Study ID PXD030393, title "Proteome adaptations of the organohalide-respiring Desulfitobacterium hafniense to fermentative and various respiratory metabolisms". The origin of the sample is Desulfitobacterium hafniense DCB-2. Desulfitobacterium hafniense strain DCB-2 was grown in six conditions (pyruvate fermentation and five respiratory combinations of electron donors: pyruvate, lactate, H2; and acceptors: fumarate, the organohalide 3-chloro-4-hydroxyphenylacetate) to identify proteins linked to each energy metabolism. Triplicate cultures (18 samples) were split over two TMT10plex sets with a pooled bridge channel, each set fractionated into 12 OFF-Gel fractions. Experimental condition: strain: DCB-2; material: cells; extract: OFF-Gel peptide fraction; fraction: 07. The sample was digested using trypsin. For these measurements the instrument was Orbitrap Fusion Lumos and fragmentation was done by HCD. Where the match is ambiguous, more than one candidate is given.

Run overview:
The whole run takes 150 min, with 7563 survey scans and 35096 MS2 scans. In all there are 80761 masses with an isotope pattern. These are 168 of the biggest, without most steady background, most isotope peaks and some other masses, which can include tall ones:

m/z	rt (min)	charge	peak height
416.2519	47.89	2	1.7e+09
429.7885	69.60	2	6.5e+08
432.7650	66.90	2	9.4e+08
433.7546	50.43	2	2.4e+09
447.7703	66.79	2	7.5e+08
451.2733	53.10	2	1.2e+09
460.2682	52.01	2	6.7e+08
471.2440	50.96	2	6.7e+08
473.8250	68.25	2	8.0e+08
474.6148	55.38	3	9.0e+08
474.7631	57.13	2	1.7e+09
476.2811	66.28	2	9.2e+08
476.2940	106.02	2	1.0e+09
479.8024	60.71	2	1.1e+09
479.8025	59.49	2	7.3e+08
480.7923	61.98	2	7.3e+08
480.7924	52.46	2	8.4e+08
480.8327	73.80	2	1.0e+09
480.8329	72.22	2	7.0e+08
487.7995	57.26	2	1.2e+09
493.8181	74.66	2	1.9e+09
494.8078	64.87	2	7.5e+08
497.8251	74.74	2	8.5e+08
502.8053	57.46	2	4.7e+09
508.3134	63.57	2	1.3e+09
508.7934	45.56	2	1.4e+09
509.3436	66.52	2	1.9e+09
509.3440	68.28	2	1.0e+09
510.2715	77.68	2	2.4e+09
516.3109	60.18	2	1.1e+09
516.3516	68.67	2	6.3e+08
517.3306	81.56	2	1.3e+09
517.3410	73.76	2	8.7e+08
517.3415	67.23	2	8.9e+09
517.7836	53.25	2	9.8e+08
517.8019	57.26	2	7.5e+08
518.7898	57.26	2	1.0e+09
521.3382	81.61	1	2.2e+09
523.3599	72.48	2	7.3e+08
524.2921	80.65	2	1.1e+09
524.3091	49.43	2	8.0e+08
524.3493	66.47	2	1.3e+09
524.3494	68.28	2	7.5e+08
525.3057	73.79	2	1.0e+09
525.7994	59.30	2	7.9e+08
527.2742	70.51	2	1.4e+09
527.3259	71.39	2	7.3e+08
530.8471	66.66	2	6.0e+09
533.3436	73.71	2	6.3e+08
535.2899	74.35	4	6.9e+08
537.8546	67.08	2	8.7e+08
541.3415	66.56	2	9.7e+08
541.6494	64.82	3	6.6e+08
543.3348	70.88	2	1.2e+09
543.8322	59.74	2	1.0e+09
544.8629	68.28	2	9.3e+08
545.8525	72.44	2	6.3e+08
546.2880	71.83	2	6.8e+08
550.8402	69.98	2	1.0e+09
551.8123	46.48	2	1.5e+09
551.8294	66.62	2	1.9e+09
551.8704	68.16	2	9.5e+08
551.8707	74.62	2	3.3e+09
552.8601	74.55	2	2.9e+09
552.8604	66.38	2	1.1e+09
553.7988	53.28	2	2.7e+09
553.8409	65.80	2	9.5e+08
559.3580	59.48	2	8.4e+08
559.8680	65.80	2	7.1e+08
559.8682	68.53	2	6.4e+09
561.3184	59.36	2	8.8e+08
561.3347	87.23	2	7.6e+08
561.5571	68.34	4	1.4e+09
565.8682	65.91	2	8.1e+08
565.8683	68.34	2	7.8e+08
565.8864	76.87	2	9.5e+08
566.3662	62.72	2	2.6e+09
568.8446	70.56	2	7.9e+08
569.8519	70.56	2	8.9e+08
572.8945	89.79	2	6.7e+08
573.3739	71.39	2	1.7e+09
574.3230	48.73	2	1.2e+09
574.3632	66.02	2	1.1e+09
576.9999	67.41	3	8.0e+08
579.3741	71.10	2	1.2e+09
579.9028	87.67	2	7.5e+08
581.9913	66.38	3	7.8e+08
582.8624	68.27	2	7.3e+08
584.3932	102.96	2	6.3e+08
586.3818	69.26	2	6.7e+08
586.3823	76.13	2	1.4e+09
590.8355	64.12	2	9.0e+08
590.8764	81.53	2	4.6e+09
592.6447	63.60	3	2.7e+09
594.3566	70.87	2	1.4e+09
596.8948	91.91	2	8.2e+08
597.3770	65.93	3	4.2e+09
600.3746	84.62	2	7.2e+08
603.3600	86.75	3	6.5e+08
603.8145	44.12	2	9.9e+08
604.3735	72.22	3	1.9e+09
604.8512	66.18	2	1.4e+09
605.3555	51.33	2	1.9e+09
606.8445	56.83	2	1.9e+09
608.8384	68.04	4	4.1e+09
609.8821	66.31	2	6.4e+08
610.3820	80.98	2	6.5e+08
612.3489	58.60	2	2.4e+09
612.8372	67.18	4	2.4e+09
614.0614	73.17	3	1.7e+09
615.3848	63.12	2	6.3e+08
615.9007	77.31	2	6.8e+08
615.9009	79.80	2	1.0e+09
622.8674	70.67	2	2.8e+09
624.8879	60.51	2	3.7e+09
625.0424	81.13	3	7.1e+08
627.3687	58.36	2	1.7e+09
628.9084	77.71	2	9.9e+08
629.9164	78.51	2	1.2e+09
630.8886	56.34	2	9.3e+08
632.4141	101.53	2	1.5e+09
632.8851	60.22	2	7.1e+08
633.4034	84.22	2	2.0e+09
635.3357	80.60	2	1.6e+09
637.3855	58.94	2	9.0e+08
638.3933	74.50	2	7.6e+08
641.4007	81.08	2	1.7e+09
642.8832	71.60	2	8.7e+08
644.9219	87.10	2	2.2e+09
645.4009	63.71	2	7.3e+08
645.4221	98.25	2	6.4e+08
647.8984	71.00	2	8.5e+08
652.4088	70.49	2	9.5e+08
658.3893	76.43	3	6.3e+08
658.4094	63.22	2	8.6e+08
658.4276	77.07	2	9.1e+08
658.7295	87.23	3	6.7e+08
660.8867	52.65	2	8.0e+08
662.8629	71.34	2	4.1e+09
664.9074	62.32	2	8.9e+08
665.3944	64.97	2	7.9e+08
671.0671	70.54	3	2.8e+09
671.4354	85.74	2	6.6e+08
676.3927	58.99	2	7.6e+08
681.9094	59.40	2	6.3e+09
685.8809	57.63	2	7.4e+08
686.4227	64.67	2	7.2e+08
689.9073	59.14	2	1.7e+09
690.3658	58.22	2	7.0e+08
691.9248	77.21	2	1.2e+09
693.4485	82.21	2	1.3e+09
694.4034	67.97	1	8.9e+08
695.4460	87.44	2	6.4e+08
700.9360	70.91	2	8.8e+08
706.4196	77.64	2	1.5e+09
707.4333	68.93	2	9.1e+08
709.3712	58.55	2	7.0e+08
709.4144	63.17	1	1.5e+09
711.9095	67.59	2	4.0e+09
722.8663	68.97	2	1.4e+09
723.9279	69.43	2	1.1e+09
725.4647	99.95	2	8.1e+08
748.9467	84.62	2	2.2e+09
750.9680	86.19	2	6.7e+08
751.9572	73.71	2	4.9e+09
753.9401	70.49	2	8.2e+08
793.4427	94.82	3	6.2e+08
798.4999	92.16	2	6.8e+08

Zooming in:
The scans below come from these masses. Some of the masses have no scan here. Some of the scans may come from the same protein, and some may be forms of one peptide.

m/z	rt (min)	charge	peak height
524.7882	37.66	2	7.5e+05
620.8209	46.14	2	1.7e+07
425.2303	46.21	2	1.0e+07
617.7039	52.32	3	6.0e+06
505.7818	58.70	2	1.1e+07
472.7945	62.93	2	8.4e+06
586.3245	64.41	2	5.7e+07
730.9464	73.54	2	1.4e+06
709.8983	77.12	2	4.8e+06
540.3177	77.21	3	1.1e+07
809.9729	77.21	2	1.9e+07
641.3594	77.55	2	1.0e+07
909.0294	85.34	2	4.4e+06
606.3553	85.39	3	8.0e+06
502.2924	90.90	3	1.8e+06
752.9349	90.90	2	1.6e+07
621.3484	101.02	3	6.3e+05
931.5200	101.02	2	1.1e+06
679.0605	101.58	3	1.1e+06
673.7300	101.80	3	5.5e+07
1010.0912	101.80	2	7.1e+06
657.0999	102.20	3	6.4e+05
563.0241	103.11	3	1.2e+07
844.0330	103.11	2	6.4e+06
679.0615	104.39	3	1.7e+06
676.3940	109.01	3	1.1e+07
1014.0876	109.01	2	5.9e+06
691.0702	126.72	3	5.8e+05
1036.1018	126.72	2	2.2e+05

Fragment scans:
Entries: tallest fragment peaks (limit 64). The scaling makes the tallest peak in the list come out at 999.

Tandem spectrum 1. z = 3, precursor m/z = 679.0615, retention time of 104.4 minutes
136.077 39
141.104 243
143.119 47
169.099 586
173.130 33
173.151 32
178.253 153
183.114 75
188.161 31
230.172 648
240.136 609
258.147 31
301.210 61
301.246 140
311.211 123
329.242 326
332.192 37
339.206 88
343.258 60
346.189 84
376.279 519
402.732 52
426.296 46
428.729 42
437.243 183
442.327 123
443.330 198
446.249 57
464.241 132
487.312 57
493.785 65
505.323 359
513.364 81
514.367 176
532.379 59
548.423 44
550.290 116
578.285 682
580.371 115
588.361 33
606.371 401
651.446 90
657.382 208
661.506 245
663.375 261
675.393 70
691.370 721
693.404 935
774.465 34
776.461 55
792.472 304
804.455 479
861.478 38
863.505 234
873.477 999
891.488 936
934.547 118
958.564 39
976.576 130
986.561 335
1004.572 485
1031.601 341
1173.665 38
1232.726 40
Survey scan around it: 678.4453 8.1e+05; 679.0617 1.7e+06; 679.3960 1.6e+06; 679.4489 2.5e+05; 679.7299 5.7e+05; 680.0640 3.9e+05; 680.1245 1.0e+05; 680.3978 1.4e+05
Rank 1: [+229.1629]-AM[+31.9898]NLLSLPAAVSTEK[+229.1629] - 90%
Identified fragments: b6-H2O (873.477); b6 (891.488); y4 (693.404); b4 (691.370); b3 (578.285); cleaved tag (230.172); PAA internal (240.136); PA internal (169.099); y1 (376.279); b7 (1004.572); b5 (804.455); y3 (606.371); y2 (505.323); y8 (1031.601); b7-H2O (986.561); y5 (792.472); a4 (663.375); PA-CO internal (141.104); y6 (863.505); b2 (464.241); a7 (976.576); y7 (934.547); a3 (550.290); PAAV internal (339.206); y4-H2O (675.393); b1 (301.210); y2-H2O (487.312); a5 (776.461); y5-H2O (774.465); y3-H2O (588.361); AVS internal (258.147)

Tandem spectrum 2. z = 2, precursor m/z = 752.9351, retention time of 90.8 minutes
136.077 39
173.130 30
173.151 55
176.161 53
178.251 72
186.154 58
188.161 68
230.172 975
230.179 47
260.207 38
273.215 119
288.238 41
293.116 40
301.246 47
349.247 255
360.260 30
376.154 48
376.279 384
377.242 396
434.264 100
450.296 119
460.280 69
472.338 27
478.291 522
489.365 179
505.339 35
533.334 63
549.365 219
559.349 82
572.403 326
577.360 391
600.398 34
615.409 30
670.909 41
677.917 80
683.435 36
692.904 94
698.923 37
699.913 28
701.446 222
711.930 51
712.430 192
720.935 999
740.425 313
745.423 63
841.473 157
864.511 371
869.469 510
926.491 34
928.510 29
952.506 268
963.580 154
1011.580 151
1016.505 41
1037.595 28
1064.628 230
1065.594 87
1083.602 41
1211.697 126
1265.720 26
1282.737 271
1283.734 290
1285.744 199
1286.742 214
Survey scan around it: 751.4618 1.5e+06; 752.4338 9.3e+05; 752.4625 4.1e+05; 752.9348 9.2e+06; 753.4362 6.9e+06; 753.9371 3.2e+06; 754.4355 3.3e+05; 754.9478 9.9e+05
Rank 1: [+229.1629]-FTVYEM[+15.9949]IK[+229.1629] - 99%
Identified fragments: prec-CH4SO^2 (720.935); cleaved tag (230.172); b2 (478.291); b5 (869.469); b1 (377.242); b3 (577.360); y1 (376.279); y5-CH4SO (864.511); y3-CH4SO (572.403); b4 (740.425); b6-CH4SO (952.506); a1 (349.247); y7-CH4SO (1064.628); y4-CH4SO (701.446); a3 (549.365); a4 (712.430); y2 (489.365); a5 (841.473); y6-CH4SO (963.580); a2 (450.296); b7-CH4SO (1065.594); b3-H2O (559.349); b2-H2O (460.280); b6 (1016.505); Y immonium (136.077); y5 (928.510); y2-NH3 (472.338)

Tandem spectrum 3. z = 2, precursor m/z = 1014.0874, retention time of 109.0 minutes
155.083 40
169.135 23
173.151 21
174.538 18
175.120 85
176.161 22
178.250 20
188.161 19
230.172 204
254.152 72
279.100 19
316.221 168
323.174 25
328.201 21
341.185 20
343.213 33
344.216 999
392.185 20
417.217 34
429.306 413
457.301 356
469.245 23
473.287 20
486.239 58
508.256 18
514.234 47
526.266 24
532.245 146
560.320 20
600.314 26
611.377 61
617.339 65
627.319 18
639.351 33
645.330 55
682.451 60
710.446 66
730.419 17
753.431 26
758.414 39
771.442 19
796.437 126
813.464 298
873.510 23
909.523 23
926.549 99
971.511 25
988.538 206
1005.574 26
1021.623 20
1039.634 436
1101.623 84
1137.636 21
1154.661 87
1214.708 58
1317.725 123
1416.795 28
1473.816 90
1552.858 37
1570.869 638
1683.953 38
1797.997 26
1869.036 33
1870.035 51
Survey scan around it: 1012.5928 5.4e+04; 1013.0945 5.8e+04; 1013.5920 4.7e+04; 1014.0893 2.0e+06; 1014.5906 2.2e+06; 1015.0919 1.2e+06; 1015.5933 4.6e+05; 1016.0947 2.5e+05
Rank 1: [+229.1629]-NIPGVYDIIPVGSQGIR - 99%
Identified fragments: b1 (344.216); y15 (1570.869); y10 (1039.634); a2 (429.306); b2 (457.301); y8 (813.464); b7 (988.538); cleaved tag (230.172); a1 (316.221); PGVYD internal (532.245); y8-NH3 (796.437); y12 (1317.725); y9 (926.549); y14 (1473.816); y11 (1154.661); y1 (175.120); b8 (1101.623); PGV internal (254.152); b5 (710.446); y6 (617.339); b4 (611.377); a5 (682.451); b9 (1214.708); PGVYDI internal (645.330); PG internal (155.083); y16 (1683.953); y15-H2O (1552.858); PGVY internal (417.217); y13 (1416.795); prec-NH3^2 (1005.574); y6-NH3 (600.314); b7-NH3 (971.511); PVGSQG internal (526.266); PVGSQ internal (469.245); b6 (873.510); y9-NH3 (909.523); y11-NH3 (1137.636); y3-NH3 (328.201); PVGS internal (341.185); y5 (560.320); YDI internal (392.185); y10-H2O (1021.623); y4 (473.287); YD internal (279.100)

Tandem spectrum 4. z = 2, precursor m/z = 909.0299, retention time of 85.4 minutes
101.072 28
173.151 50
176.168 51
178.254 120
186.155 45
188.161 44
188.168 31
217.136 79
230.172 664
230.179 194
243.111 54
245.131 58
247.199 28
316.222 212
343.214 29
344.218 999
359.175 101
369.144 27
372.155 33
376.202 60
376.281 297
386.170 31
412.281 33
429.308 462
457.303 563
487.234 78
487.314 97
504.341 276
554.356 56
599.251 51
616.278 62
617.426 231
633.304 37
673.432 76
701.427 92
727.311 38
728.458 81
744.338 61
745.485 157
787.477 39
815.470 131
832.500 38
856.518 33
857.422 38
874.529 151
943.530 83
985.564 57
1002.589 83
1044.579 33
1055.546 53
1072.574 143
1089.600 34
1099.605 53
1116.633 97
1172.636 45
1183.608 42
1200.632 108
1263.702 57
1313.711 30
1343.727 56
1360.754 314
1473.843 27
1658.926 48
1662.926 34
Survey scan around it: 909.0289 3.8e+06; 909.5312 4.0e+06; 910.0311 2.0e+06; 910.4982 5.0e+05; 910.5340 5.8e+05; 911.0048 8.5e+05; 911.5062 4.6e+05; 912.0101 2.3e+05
Rank 1: [+229.1629]-NLPFNQEQLQK[+229.1629] - 99%
Identified fragments: b1 (344.218); cleaved tag (230.172); b2 (457.303); a2 (429.308); y9 (1360.754); y1 (376.281); y2 (504.341); y3 (617.426); a1 (316.222); y4 (745.485); y5 (874.529); b7 (1072.574); b5 (815.470); b8 (1200.632); PFN internal (359.175); y7 (1116.633); y2-NH3 (487.314); b4 (701.427); b6 (943.530); y6 (1002.589); y4-NH3 (728.458); PF-CO internal (217.136); PFNQ internal (487.234); a4 (673.432); PFNQE internal (616.278); PFNQEQ internal (744.338); PF internal (245.131); y8 (1263.702); y6-NH3 (985.564); b3 (554.356); y9-NH3 (1343.727); NQ internal (243.111); b7-NH3 (1055.546); y7-NH3 (1099.605); a8 (1172.636); b8-NH3 (1183.608); a5 (787.477); NQE internal (372.155); a7 (1044.579); y5-H2O (856.518); QEQ internal (386.170); b9 (1313.711); Q immonium (101.072); y10 (1473.843)

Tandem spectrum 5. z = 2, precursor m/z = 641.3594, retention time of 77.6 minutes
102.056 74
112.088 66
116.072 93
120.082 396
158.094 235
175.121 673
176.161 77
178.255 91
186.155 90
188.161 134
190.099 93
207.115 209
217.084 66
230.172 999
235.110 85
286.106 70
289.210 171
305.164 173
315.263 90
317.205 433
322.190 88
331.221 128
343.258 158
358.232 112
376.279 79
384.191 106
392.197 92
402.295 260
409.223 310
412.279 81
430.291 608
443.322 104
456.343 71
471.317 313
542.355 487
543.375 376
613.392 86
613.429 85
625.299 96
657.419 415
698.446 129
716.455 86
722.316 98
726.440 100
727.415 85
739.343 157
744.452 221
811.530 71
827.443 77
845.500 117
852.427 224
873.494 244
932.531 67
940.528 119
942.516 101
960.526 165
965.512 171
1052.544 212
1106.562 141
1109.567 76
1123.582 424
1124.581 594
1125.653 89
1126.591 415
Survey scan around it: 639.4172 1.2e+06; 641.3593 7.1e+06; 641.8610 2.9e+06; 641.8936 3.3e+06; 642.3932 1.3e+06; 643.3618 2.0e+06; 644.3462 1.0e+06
Rank 1: [+229.1629]-SILNSESFR - 99%
Identified fragments: cleaved tag (230.172); y1 (175.121); b2 (430.291); b1 (317.205); b4 (657.419); F immonium (120.082); b3 (543.375); y3 (409.223); a2 (402.295); b6 (873.494); y1-NH3 (158.094); y7 (852.427); b5 (744.452); SF-CO internal (207.115); y2-NH3 (305.164); y8 (965.512); a1 (289.210); b7 (960.526); y6 (739.343); a6 (845.500); b7-H2O (942.516); b5-H2O (726.440); y6-NH3 (722.316); y5 (625.299); y3-NH3 (392.197); y2 (322.190); a5 (716.455); SF internal (235.110); b2-H2O (412.279); E immonium (102.056); a7 (932.531); SE internal (217.084); R-NH3 immonium (112.088)

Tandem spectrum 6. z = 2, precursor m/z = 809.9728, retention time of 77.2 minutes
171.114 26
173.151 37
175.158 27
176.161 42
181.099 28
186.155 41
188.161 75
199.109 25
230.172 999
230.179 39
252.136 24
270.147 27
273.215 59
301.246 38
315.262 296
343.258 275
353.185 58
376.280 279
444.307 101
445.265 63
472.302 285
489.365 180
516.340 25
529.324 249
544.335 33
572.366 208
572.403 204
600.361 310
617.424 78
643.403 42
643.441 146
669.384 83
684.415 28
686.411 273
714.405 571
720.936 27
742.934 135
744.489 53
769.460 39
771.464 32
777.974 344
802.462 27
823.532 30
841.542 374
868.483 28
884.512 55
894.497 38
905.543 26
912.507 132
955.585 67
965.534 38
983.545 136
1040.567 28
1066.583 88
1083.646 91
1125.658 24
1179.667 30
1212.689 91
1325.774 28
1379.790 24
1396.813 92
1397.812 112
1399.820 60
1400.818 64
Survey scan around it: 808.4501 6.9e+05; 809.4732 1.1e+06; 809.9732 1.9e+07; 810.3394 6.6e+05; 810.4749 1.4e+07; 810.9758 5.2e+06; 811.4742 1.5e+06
Rank 1: [+229.1629]-IEGANPTAM[+15.9949]LK[+229.1629] - 99%
Identified fragments: cleaved tag (230.172); b5 (714.405); y6-CH4SO (841.542); prec-CH4SO^2 (777.974); b4 (600.361); a1 (315.262); b2 (472.302); y1 (376.280); b1 (343.258); a5 (686.411); b3 (529.324); a4 (572.366); y3-CH4SO (572.403); y2 (489.365); y4-CH4SO (643.441); b8 (983.545); b7 (912.507); a2 (444.307); y10-CH4SO (1212.689); y9-CH4SO (1083.646); b9-CH4SO (1066.583); y7-CH4SO (955.585); a7 (884.512); y5-CH4SO (744.489); b8-H2O (965.534); b7-H2O (894.497); b10-CH4SO (1179.667); PTA internal (270.147); y6 (905.543); PTA-H2O internal (252.136)

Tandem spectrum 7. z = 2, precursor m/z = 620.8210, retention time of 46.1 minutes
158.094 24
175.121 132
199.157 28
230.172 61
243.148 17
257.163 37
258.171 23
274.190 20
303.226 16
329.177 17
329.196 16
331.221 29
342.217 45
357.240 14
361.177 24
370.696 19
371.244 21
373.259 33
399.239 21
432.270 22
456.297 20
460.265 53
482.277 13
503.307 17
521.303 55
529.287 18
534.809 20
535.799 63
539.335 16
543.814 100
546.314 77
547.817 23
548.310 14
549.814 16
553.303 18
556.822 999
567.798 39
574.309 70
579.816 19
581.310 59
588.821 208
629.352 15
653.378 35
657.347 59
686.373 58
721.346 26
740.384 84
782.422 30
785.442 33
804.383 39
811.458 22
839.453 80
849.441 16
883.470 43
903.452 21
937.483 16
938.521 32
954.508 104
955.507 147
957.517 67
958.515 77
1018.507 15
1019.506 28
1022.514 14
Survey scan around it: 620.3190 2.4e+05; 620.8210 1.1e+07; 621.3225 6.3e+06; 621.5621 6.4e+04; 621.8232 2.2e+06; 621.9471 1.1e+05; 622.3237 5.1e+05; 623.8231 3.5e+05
Rank 1: [+229.1629]-TENM[+15.9949]M[+15.9949]VVR - 90%
Identified fragments: prec-CH4SO^2 (588.821); y1 (175.121); a3 (546.314); b3 (574.309); cleaved tag (230.172); b4-CH4SO (657.347); b2 (460.265); b5-CH4SO (804.383); y2-NH3 (257.163); y3 (373.259); b1 (331.221); b4 (721.346); y1-NH3 (158.094); a2 (432.270); b6-CH4SO (903.452); y4-CH4SO (456.297); y2 (274.190); a1 (303.226)

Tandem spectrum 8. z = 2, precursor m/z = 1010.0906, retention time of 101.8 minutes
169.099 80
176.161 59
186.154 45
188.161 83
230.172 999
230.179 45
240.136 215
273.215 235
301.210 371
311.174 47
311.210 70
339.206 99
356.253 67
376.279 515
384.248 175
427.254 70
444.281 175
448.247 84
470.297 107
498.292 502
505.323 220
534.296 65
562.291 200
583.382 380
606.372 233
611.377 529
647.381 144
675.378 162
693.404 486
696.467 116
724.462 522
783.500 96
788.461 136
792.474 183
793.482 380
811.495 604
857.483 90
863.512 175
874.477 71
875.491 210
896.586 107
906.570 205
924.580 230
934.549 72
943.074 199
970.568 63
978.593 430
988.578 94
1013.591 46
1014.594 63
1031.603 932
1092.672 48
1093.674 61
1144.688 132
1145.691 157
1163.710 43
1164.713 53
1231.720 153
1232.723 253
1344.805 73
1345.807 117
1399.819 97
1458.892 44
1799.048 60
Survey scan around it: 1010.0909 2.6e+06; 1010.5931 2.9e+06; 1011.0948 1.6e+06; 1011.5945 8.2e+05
Relative to scan 1, this peptide measures about 16.00 Da lighter. Shared peaks include scan 1's y1, y2, y3, y4, y5, y6, y7 and y8. Moved by the same mass: that scan's b2 to 448.247, b3 to 562.291, b4 to 675.378, b5 to 788.461, b6 to 875.491.
Rank 1: [+229.1629]-AM[+15.9949]NLLSLPAAVSTEK[+229.1629] - 99%
Identified fragments: cleaved tag (230.172); y8 (1031.603); b6-CH4SO (811.495); b4-CH4SO (611.377); b5-CH4SO (724.462); y1 (376.279); b3-CH4SO (498.292); y4 (693.404); b1 (301.210); a1 (273.215); y3 (606.372); b7-CH4SO (924.580); y2 (505.323); PAA internal (240.136); b6 (875.491); b3 (562.291); y5 (792.474); b2-CH4SO (384.248); y6 (863.512); b4 (675.378); y9+i (1145.691); y10 (1231.720); a4 (647.381); b5 (788.461); y9 (1144.688); y11+i (1345.807); PAAV internal (339.206); b7 (988.578); b6-H2O (857.483); b2 (448.247); y11 (1344.805); y7 (934.549); a3 (534.296); b7-H2O (970.568); b9-CH4SO+i (1093.674); b10-CH4SO+i (1164.713); b9-CH4SO (1092.672); y8-H2O (1013.591); b10-CH4SO (1163.710)

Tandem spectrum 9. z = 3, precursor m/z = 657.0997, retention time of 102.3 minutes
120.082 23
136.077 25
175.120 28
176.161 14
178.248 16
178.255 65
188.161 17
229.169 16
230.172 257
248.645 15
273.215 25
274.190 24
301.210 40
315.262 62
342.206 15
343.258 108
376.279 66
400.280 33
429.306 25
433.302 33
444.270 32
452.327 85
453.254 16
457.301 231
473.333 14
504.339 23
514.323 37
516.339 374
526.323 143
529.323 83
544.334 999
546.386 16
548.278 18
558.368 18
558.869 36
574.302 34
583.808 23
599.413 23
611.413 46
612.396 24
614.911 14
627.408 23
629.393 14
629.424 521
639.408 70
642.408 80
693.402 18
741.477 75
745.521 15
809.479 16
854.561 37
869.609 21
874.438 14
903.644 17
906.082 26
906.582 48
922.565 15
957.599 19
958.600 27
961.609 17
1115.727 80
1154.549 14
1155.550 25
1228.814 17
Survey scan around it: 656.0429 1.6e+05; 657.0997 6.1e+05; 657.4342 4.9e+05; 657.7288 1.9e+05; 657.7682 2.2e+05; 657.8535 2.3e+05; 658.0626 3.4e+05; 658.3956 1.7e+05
Rank 1: [+229.1629]-AVELVLPDLK[+229.1629]GK[+229.1629] - 98%
Identified fragments: cleaved tag (230.172); y4^2 (452.327); b3 (529.323); y6 (1115.727); b4 (642.408); b5 (741.477); y1 (376.279); b1 (301.210); b6 (854.561); b2 (400.280); y2 (433.302); a1 (273.215); y6^2 (558.368); y7 (1228.814); y4 (903.644); y7^2 (614.911)

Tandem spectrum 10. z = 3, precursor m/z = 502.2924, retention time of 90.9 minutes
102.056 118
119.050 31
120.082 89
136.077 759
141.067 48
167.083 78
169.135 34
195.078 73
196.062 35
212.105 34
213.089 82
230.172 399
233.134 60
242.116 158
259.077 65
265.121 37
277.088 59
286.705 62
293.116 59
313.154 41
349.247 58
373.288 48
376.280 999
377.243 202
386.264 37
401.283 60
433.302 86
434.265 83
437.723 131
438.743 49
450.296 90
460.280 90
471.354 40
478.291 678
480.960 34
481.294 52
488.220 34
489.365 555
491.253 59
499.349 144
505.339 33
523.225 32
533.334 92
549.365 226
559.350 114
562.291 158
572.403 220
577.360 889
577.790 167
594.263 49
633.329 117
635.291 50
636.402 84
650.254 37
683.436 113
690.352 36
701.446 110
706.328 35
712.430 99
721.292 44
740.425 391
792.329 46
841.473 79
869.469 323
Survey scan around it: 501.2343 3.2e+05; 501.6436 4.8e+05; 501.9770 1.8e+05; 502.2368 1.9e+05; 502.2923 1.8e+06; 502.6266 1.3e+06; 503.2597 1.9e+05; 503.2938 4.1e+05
Same neutral mass as scan 2, at another charge and at about the same time. The peaks in common include scan 2's b1, b2, b3, b4, b5, y1 and y2.
Rank 1: [+229.1629]-FTVYEM[+15.9949]IK[+229.1629] - 99%
Identified fragments: y1 (376.280); b3 (577.360); Y immonium (136.077); b2 (478.291); y2 (489.365); cleaved tag (230.172); b4 (740.425); b5 (869.469); a3 (549.365); y3-CH4SO (572.403); b1 (377.243); E immonium (102.056); b3-H2O (559.350); y4-CH4SO (701.446); a4 (712.430); a2 (450.296); b2-H2O (460.280); F immonium (120.082); y3 (636.402); a5 (841.473); EM[+15.9949]-H2O internal (259.077); EM[+15.9949] internal (277.088); YE internal (293.116); a1 (349.247); prec-CH4SO^3+i (481.294); y2-H2O (471.354); YE-CO internal (265.121); prec-CH4SO^3 (480.960)

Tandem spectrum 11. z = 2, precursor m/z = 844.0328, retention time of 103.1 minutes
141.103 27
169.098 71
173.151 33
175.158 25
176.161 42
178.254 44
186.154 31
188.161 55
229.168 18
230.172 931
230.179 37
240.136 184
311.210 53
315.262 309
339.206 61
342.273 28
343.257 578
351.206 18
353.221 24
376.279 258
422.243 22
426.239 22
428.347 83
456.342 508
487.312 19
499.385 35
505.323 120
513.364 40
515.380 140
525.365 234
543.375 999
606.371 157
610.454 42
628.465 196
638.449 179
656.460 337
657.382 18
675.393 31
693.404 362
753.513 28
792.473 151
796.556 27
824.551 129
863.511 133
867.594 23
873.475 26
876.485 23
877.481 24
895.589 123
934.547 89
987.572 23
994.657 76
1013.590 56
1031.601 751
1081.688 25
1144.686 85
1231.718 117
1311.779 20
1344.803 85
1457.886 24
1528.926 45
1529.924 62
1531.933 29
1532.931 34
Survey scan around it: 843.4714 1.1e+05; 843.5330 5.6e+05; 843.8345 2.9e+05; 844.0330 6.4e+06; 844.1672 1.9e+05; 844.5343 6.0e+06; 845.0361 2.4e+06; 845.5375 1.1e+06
Compared with scan 8, this peptide measures about 332.12 Da lighter. Recurring here: that scan's y4, y5, y6, y7, y8, y9, y10 and y11. Shifted by that mass: that scan's b4 to 343.257 (b1 here), b5 to 456.342 (b2 here), b6 to 543.375 (b3 here), b7 to 656.460 (b4 here).
Rank 1: [+229.1629]-LLSLPAAVSTEK[+229.1629] - 99%
Identified fragments: b3 (543.375); cleaved tag (230.172); y8 (1031.601); b1 (343.257); b2 (456.342); y4 (693.404); b4 (656.460); a1 (315.262); y1 (376.279); b3-H2O (525.365); a4 (628.465); PAA internal (240.136); b4-H2O (638.449); y3 (606.371); y5 (792.473); a3 (515.380); y6 (863.511); b6 (824.551); b7 (895.589); y2 (505.323); y10 (1231.718); y7 (934.547); y9 (1144.686); y11 (1344.803); a2 (428.347); b8 (994.657); PA internal (169.098); PAAV internal (339.206); y8-H2O (1013.590); y4-H2O (675.393); b5 (753.513); PA-CO internal (141.103); a6 (796.556); b9 (1081.688); LPAA internal (353.221); a7 (867.594); PAAVS internal (426.239); b11 (1311.779); y2-H2O (487.312)

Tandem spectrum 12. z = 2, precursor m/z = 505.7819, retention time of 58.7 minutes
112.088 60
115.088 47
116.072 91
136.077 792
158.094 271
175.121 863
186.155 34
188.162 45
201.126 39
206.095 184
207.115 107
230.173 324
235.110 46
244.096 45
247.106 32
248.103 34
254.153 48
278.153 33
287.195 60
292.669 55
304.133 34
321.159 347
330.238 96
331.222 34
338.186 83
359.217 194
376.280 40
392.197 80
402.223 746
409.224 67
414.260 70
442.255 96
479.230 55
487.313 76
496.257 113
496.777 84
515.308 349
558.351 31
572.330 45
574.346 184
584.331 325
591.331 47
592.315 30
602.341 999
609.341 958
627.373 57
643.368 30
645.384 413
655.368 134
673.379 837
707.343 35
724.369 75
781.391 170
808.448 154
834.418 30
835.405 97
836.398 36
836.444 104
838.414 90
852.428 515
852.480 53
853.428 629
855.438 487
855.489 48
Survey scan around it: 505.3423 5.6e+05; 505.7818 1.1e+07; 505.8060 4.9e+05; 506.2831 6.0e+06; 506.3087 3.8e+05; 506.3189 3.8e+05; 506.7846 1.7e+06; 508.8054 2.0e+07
Rank 1: [+229.1629]-GDLSAYR - 99%
Identified fragments: b4 (602.341); y5 (609.341); y1 (175.121); b5 (673.379); Y immonium (136.077); b2 (402.223); a5 (645.384); b3 (515.308); y2-NH3 (321.159); b4-H2O (584.331); cleaved tag (230.173); y1-NH3 (158.094); a4 (574.346); a6 (808.448); b5-H2O (655.368); y4 (496.257); AY-CO internal (207.115); b6 (836.444); prec-H2O^2 (496.777); y2 (338.186); y3-NH3 (392.197); a3 (487.313); y6 (724.369); y3 (409.224); b1 (287.195); R-NH3 immonium (112.088); y4-NH3 (479.230); y5-H2O (591.331); AY internal (235.110); LS internal (201.126); y6-NH3 (707.343); y5-NH3 (592.315)

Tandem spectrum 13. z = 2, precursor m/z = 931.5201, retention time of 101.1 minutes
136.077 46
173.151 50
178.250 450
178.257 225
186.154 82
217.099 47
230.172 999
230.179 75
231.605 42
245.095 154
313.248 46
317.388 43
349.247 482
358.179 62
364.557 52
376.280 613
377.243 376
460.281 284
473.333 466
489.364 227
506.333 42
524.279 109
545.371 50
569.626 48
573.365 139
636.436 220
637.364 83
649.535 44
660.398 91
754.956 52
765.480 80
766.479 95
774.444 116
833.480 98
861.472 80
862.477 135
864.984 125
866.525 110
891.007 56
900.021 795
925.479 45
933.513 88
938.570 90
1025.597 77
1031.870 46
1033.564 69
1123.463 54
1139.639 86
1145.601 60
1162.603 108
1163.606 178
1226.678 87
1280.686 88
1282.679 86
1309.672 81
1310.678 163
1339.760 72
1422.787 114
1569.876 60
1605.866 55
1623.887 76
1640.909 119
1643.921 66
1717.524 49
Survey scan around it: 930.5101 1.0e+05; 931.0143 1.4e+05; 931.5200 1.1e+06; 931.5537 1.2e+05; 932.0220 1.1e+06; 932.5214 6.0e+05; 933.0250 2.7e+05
Rank 1: [+229.1629]-FM[+15.9949]LSNSATEFIK[+229.1629] - 99%
Identified fragments: cleaved tag (230.172); y1 (376.280); a1 (349.247); b1 (377.243); y6-H2O^2 (460.281); y2 (489.364); y3 (636.436); b3-CH4SO (573.365); b5-CH4SO (774.444); y5 (866.525); b2 (524.279); b9-CH4SO (1162.603); b4-CH4SO (660.398); b3 (637.364); b10-CH4SO (1309.672); y4 (765.480); b6-CH4SO (861.472); b8-CH4SO (1033.564); b6 (925.479)

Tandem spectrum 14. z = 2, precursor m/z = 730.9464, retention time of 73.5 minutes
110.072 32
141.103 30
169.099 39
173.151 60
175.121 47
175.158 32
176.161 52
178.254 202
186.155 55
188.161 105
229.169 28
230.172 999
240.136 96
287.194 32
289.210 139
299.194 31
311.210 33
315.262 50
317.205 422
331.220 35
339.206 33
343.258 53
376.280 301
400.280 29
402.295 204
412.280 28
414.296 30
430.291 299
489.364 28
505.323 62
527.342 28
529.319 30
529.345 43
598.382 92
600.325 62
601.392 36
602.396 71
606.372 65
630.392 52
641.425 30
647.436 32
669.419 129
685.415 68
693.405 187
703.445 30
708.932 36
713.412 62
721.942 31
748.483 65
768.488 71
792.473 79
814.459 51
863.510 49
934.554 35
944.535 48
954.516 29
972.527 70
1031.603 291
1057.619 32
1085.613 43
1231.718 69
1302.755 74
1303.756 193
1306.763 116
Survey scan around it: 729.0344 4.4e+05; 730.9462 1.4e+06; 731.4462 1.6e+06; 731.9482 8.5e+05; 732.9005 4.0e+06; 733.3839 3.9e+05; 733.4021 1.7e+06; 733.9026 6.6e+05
Against scan 11, the neutral mass is about 226.17 Da lighter. Recurring here: scan 11's y1, y2, y3, y4, y5, y6, y7 and y8. Moved by the same mass: scan 11's b3 to 317.205 (b1 here), b4 to 430.291 (b2 here), b5 to 527.342 (b3 here), b6 to 598.382 (b4 here), b7 to 669.419 (b5 here).
Rank 1: [+229.1629]-SLPAAVSTEK[+229.1629] - 99%
Identified fragments: cleaved tag (230.172); b1 (317.205); y1 (376.280); b2 (430.291); y8 (1031.603); a2 (402.295); y4 (693.405); a1 (289.210); b5 (669.419); PAA internal (240.136); b4 (598.382); y5 (792.473); b6 (768.488); y3 (606.372); y2 (505.323); y6 (863.510); b9 (1085.613); PA internal (169.099); y7 (934.554); PAAV internal (339.206); a9 (1057.619); prec-H2O^2 (721.942); a5 (641.425); PA-CO internal (141.103); b2-H2O (412.280); b3 (527.342)

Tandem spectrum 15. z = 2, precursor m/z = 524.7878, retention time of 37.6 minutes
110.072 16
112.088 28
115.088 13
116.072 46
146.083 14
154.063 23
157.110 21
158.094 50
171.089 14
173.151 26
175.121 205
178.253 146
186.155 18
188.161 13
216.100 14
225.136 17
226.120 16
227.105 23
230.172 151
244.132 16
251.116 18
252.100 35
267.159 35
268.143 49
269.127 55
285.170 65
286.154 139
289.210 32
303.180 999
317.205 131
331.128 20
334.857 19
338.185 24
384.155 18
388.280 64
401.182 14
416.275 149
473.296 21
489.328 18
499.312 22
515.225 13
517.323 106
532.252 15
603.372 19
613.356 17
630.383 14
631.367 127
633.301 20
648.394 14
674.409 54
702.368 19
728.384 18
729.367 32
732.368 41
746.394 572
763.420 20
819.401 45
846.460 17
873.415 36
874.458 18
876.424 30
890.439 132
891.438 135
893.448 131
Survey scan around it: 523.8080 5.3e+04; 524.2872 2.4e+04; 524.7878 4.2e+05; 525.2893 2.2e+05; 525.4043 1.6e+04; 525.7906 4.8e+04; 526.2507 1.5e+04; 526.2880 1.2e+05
Rank 1: [+229.1629]-SVTNDQR - 99%
Identified fragments: y2 (303.180); b5 (746.394); y1 (175.121); cleaved tag (230.172); b2 (416.275); y2-NH3 (286.154); b1 (317.205); b4 (631.367); b3 (517.323); y2-H2O (285.170); a2 (388.280); y1-NH3 (158.094); y6 (732.368); a1 (289.210); b5-NH3 (729.367); R-NH3 immonium (112.088); b3-H2O (499.312); y1-H2O (157.110); y5 (633.301); TND internal (331.128); a4 (603.372); a3 (489.328); b6 (874.458); b5-H2O (728.384); b4-H2O (613.356); a6 (846.460); y4 (532.252); TN internal (216.100); y3-NH3 (401.182); y4-NH3 (515.225)

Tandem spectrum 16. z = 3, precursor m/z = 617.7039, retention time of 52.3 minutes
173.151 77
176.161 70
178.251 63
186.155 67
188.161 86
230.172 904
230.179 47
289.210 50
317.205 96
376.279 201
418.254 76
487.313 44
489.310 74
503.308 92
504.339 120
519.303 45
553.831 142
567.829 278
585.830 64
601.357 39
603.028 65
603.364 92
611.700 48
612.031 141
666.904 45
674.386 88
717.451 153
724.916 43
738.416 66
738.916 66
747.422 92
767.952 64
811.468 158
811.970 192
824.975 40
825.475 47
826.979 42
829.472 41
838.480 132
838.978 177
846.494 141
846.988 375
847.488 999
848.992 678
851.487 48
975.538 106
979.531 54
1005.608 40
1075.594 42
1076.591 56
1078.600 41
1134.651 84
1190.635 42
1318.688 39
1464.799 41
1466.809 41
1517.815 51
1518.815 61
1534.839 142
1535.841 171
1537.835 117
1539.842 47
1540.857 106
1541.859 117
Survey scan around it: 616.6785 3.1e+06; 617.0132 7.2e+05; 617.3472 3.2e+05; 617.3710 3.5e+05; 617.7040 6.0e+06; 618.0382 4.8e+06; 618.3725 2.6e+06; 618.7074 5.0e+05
Rank 1: [+229.1629]-STTK[+229.1629]EEVNQK[+229.1629] - 99%
Identified fragments: cleaved tag (230.172); b6^2 (567.829); y1 (376.279); y4 (717.451); y5 (846.494); prec-NH3^3 (612.031); y2 (504.339); y6 (975.538); b1 (317.205); b5^2 (503.308); b8^2 (674.386); b6 (1134.651); b2 (418.254); b9^2+i (738.916); b9^2 (738.416); y9^2 (767.952); a1 (289.210); prec-H2O^3 (611.700); b3 (519.303); y7^2 (666.904); y2-NH3 (487.313); y5-NH3 (829.472); b5 (1005.608); y3-NH3 (601.357)

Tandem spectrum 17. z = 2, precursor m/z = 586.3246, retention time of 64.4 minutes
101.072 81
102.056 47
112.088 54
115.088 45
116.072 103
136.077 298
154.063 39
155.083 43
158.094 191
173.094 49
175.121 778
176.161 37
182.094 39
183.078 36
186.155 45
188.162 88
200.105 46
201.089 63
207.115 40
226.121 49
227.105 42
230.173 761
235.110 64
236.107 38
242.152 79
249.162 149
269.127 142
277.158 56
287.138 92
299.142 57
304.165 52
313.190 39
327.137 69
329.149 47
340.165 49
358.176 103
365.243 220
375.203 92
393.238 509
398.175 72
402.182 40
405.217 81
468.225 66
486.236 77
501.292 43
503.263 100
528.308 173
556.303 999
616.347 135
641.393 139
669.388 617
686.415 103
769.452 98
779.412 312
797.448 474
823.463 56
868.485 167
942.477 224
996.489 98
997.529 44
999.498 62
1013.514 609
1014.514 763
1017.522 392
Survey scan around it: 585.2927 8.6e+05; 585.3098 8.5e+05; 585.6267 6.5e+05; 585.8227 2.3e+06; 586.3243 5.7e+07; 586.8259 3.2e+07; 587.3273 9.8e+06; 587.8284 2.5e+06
Rank 1: [+229.1629]-YYIQAER - 99%
Identified fragments: b2 (556.303); y1 (175.121); cleaved tag (230.173); b3 (669.388); b1 (393.238); b4 (797.448); y6 (779.412); Y immonium (136.077); a1 (365.243); y1-NH3 (158.094); a2 (528.308); b5 (868.485); YI-CO internal (249.162); a3 (641.393); y5 (616.347); y3-NH3 (358.176); y4 (503.263); a4 (769.452); y3 (375.203); y2-NH3 (287.138); YIQ internal (405.217); Q immonium (101.072); IQ internal (242.152); y4-NH3 (486.236); AE internal (201.089); YI internal (277.158); R-NH3 immonium (112.088); y2 (304.165); AE-CO internal (173.094); E immonium (102.056); QAE internal (329.149); QA internal (200.105); b6 (997.529); IQA internal (313.190); AE-H2O internal (183.078)

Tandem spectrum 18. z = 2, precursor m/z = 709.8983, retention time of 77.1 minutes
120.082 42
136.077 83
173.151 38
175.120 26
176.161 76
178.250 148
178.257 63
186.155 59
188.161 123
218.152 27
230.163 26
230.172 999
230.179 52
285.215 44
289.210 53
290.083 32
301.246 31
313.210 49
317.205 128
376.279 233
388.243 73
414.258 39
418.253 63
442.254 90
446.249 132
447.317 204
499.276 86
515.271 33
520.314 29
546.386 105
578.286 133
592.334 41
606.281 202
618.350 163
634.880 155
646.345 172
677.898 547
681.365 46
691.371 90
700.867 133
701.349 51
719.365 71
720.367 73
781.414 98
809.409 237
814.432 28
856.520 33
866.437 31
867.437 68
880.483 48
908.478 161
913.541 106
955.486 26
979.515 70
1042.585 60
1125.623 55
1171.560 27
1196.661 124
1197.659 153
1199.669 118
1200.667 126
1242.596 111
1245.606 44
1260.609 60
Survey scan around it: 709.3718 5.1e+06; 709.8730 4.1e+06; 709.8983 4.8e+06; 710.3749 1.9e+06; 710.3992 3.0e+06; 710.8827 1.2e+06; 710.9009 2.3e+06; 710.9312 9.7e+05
Rank 1: [+229.1629]-M[+15.9949]EGFYVAK[+229.1629] - 90%
Identified fragments: cleaved tag (230.172); prec-CH4SO^2 (677.898); b5-CH4SO (809.409); y1 (376.279); y2 (447.317); b4-CH4SO (646.345); b6-CH4SO (908.478); y6 (913.541); y3 (546.386); b2-CH4SO (442.254); b3-CH4SO (499.276); Y immonium (136.077); b7-CH4SO (979.515); y7 (1042.585); F immonium (120.082); y5 (856.520)

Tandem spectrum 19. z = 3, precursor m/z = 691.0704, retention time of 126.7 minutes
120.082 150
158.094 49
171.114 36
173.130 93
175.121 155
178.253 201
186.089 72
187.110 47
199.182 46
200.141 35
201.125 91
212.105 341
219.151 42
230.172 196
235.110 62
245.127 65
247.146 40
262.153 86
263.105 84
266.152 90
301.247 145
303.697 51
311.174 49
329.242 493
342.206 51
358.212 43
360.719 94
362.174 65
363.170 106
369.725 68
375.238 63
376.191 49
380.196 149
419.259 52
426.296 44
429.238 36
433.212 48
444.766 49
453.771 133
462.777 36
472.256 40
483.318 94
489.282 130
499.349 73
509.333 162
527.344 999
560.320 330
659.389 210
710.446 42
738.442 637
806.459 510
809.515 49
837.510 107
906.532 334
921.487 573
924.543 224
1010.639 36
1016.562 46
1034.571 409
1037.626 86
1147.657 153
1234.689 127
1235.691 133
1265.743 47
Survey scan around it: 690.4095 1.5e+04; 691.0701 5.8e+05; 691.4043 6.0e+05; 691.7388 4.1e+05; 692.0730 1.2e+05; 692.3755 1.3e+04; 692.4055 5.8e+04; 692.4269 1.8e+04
Rank 1: [+229.1629]-VPTPNVSLIDFVANLSR - 99%
Identified fragments: b3 (527.344); b5 (738.442); y8 (921.487); y7 (806.459); b1 (329.242); y9 (1034.571); PN internal (212.105); b7-H2O (906.532); y5 (560.320); b7 (924.543); y6 (659.389); cleaved tag (230.172); b3-H2O (509.333); y1 (175.121); y10 (1147.657); F immonium (120.082); a1 (301.247); y11+i (1235.691); y4 (489.282); y11 (1234.689); b6 (837.510); SL-CO internal (173.130); SL internal (201.125); y2 (262.153); b8 (1037.626); DF internal (263.105); a3 (499.349); AN internal (186.089); y2-NH3 (245.127); DFV internal (362.174); y3 (375.238); DF-CO internal (235.110); LID internal (342.206); a6 (809.515); IDF internal (376.191); y1-NH3 (158.094); PNV internal (311.174); DFVA internal (433.212); VS internal (187.110); b10 (1265.743); y9-H2O (1016.562); b2 (426.296); y3-NH3 (358.212); a5 (710.446); FV-CO internal (219.151); FV internal (247.146); y4-NH3 (472.256); VA internal (171.114); SLID internal (429.238)

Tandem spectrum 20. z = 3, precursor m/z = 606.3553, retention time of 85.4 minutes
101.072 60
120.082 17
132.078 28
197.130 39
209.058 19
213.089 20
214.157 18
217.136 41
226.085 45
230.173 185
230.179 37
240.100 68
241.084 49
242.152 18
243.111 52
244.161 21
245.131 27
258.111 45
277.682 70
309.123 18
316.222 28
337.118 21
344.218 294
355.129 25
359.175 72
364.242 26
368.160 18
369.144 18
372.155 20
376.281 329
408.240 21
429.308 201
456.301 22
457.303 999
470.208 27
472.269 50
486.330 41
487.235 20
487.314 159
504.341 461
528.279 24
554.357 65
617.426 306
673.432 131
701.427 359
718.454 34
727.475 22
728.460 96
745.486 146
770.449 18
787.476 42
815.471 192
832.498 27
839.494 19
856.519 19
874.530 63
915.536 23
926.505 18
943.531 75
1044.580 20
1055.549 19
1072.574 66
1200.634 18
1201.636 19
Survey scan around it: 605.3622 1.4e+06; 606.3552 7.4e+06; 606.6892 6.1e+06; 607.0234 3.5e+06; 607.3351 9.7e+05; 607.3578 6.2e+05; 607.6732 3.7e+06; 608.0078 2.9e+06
Same neutral mass as scan 4, in a different charge state and at about the same time. Recurring here: that scan's b6, b7, b8, y1, y2, y3, y4 and y5.
Rank 1: [+229.1629]-NLPFNQEQLQK[+229.1629] - 99%
Identified fragments: b2 (457.303); y2 (504.341); b4 (701.427); y1 (376.281); y3 (617.426); b1 (344.218); a2 (429.308); b5 (815.471); cleaved tag (230.173); y2-NH3 (487.314); y4 (745.486); a4 (673.432); y4-NH3 (728.460); b6 (943.531); PFN internal (359.175); QE-H2O internal (240.100); b7 (1072.574); b3 (554.357); y5 (874.530); Q immonium (101.072); NQ internal (243.111); QE internal (258.111); a5 (787.476); y2-H2O (486.330); PF-CO internal (217.136); a1 (316.222); PF internal (245.131); a6 (915.536); y4-H2O (727.475); y2-NH3^2 (244.161); NQE internal (372.155); PFNQ internal (487.235); a7 (1044.580); b7-NH3 (1055.549); y5-H2O (856.519); b8+i (1201.636); QL internal (242.152); QL-CO internal (214.157); b8 (1200.634); b6-NH3 (926.505); F immonium (120.082)

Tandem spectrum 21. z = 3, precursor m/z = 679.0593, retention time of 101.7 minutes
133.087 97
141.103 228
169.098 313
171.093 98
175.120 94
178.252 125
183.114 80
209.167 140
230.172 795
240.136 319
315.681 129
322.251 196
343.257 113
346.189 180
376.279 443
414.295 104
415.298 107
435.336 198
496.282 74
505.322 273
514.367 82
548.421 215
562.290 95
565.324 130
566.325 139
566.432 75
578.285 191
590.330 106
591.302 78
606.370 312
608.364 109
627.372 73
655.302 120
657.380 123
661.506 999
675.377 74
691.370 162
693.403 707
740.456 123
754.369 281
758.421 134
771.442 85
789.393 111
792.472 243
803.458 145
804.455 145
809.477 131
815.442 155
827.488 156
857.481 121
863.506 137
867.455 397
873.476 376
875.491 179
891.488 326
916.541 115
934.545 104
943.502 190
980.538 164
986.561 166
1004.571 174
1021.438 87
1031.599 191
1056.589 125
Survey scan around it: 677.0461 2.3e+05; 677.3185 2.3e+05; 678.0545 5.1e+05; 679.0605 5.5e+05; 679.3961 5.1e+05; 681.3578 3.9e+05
The same precursor as scan 1, but 3 min earlier. The peaks in common include that scan's y1, y2, y3, y4, y5, y6, y7 and y8.
Rank 1: [+229.1629]-AM[+31.9898]NLLSLPAAVSTEK[+229.1629] - 90%
Identified fragments: cleaved tag (230.172); y4 (693.403); y1 (376.279); b6-H2O (873.476); b6 (891.488); PAA internal (240.136); y3 (606.370); y2 (505.322); y5 (792.472); b3 (578.285); y8 (1031.599); b7 (1004.571); b7-H2O (986.561); b4 (691.370); b5 (804.455); y6 (863.506); y7-H2O (916.541); y7 (934.545)

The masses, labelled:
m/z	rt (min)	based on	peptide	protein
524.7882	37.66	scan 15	[+229.1629]-SVTNDQR	Glyceraldehyde-3-phosphate dehydrogenase (B8FWG9)
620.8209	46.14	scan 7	[+229.1629]-TENM[+15.9949]M[+15.9949]VVR	Peptidase M24 (B8FWU0)
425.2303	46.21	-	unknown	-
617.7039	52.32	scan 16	[+229.1629]-STTK[+229.1629]EEVNQK[+229.1629]	Glyceraldehyde-3-phosphate dehydrogenase (B8FWG9)
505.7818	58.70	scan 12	[+229.1629]-GDLSAYR	DNA binding domain protein, excisionase family (B8FWR4)
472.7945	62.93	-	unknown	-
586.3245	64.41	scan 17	[+229.1629]-YYIQAER	Peptidase M24 (B8FWU0)
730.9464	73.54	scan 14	[+229.1629]-SLPAAVSTEK[+229.1629]	PurM-like N-terminal domain-containing protein (B8FSB8)
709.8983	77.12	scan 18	[+229.1629]-M[+15.9949]EGFYVAK[+229.1629]	DNA binding domain protein, excisionase family (B8FWR4)
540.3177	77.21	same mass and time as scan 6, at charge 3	[+229.1629]-IEGANPTAM[+15.9949]LK[+229.1629]	Peptidase M24 (B8FWU0)
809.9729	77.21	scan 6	[+229.1629]-IEGANPTAM[+15.9949]LK[+229.1629]	Peptidase M24 (B8FWU0)
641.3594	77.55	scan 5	[+229.1629]-SILNSESFR	DNA binding domain protein, excisionase family (B8FWR4)
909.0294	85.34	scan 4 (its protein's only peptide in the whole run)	[+229.1629]-NLPFNQEQLQK[+229.1629]	lysA (rests on one peptide)
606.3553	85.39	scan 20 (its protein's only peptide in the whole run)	[+229.1629]-NLPFNQEQLQK[+229.1629]	lysA (rests on one peptide)
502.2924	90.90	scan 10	[+229.1629]-FTVYEM[+15.9949]IK[+229.1629]	DNA binding domain protein, excisionase family (B8FWR4)
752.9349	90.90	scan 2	[+229.1629]-FTVYEM[+15.9949]IK[+229.1629]	DNA binding domain protein, excisionase family (B8FWR4)
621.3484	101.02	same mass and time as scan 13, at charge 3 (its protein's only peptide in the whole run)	[+229.1629]-FM[+15.9949]LSNSATEFIK[+229.1629]	Site-specific DNA-methyltransferase (adenine-specific) (B8FZG4) (rests on one peptide)
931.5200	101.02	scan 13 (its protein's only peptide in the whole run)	[+229.1629]-FM[+15.9949]LSNSATEFIK[+229.1629]	Site-specific DNA-methyltransferase (adenine-specific) (B8FZG4) (rests on one peptide)
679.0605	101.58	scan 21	[+229.1629]-AM[+31.9898]NLLSLPAAVSTEK[+229.1629]	PurM-like N-terminal domain-containing protein (B8FSB8)
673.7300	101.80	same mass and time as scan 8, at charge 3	[+229.1629]-AM[+15.9949]NLLSLPAAVSTEK[+229.1629]	PurM-like N-terminal domain-containing protein (B8FSB8)
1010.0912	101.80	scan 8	[+229.1629]-AM[+15.9949]NLLSLPAAVSTEK[+229.1629]	PurM-like N-terminal domain-containing protein (B8FSB8)
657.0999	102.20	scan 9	[+229.1629]-AVELVLPDLK[+229.1629]GK[+229.1629]	Glyceraldehyde-3-phosphate dehydrogenase (B8FWG9)
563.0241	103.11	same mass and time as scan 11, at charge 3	[+229.1629]-LLSLPAAVSTEK[+229.1629]	PurM-like N-terminal domain-containing protein (B8FSB8)
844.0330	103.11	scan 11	[+229.1629]-LLSLPAAVSTEK[+229.1629]	PurM-like N-terminal domain-containing protein (B8FSB8)
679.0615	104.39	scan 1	[+229.1629]-AM[+31.9898]NLLSLPAAVSTEK[+229.1629]	PurM-like N-terminal domain-containing protein (B8FSB8)
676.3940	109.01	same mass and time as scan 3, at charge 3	[+229.1629]-NIPGVYDIIPVGSQGIR	PurM-like N-terminal domain-containing protein (B8FSB8)
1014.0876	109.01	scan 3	[+229.1629]-NIPGVYDIIPVGSQGIR	PurM-like N-terminal domain-containing protein (B8FSB8)
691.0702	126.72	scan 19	[+229.1629]-VPTPNVSLIDFVANLSR	Glyceraldehyde-3-phosphate dehydrogenase (B8FWG9)
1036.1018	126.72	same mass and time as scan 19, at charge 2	[+229.1629]-VPTPNVSLIDFVANLSR	Glyceraldehyde-3-phosphate dehydrogenase (B8FWG9)

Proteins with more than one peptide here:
- Scans 1, 3, 8, 11, 14 and 21: 4 peptides of PurM-like N-terminal domain-containing protein (Dhaf_3890, B8FSB8). These scans cover residues 91-105 and 169-185 of its 257 residues.
- Scans 2, 5, 10, 12 and 18: 4 peptides of DNA binding domain protein, excisionase family (Dhaf_4561, B8FWR4). These scans cover residues 20-27, 29-35, 186-193 and 306-314 of its 335 residues.
- Scans 6, 7 and 17: 3 peptides of Peptidase M24 (Dhaf_4587, B8FWU0). These scans cover residues 70-76, 289-299 and 515-522 of its 590 residues.
- Scans 9, 15, 16 and 19: 4 peptides of Glyceraldehyde-3-phosphate dehydrogenase (Dhaf_2756, B8FWG9). These scans cover residues 181-187, 216-227 and 235-261 of its 336 residues.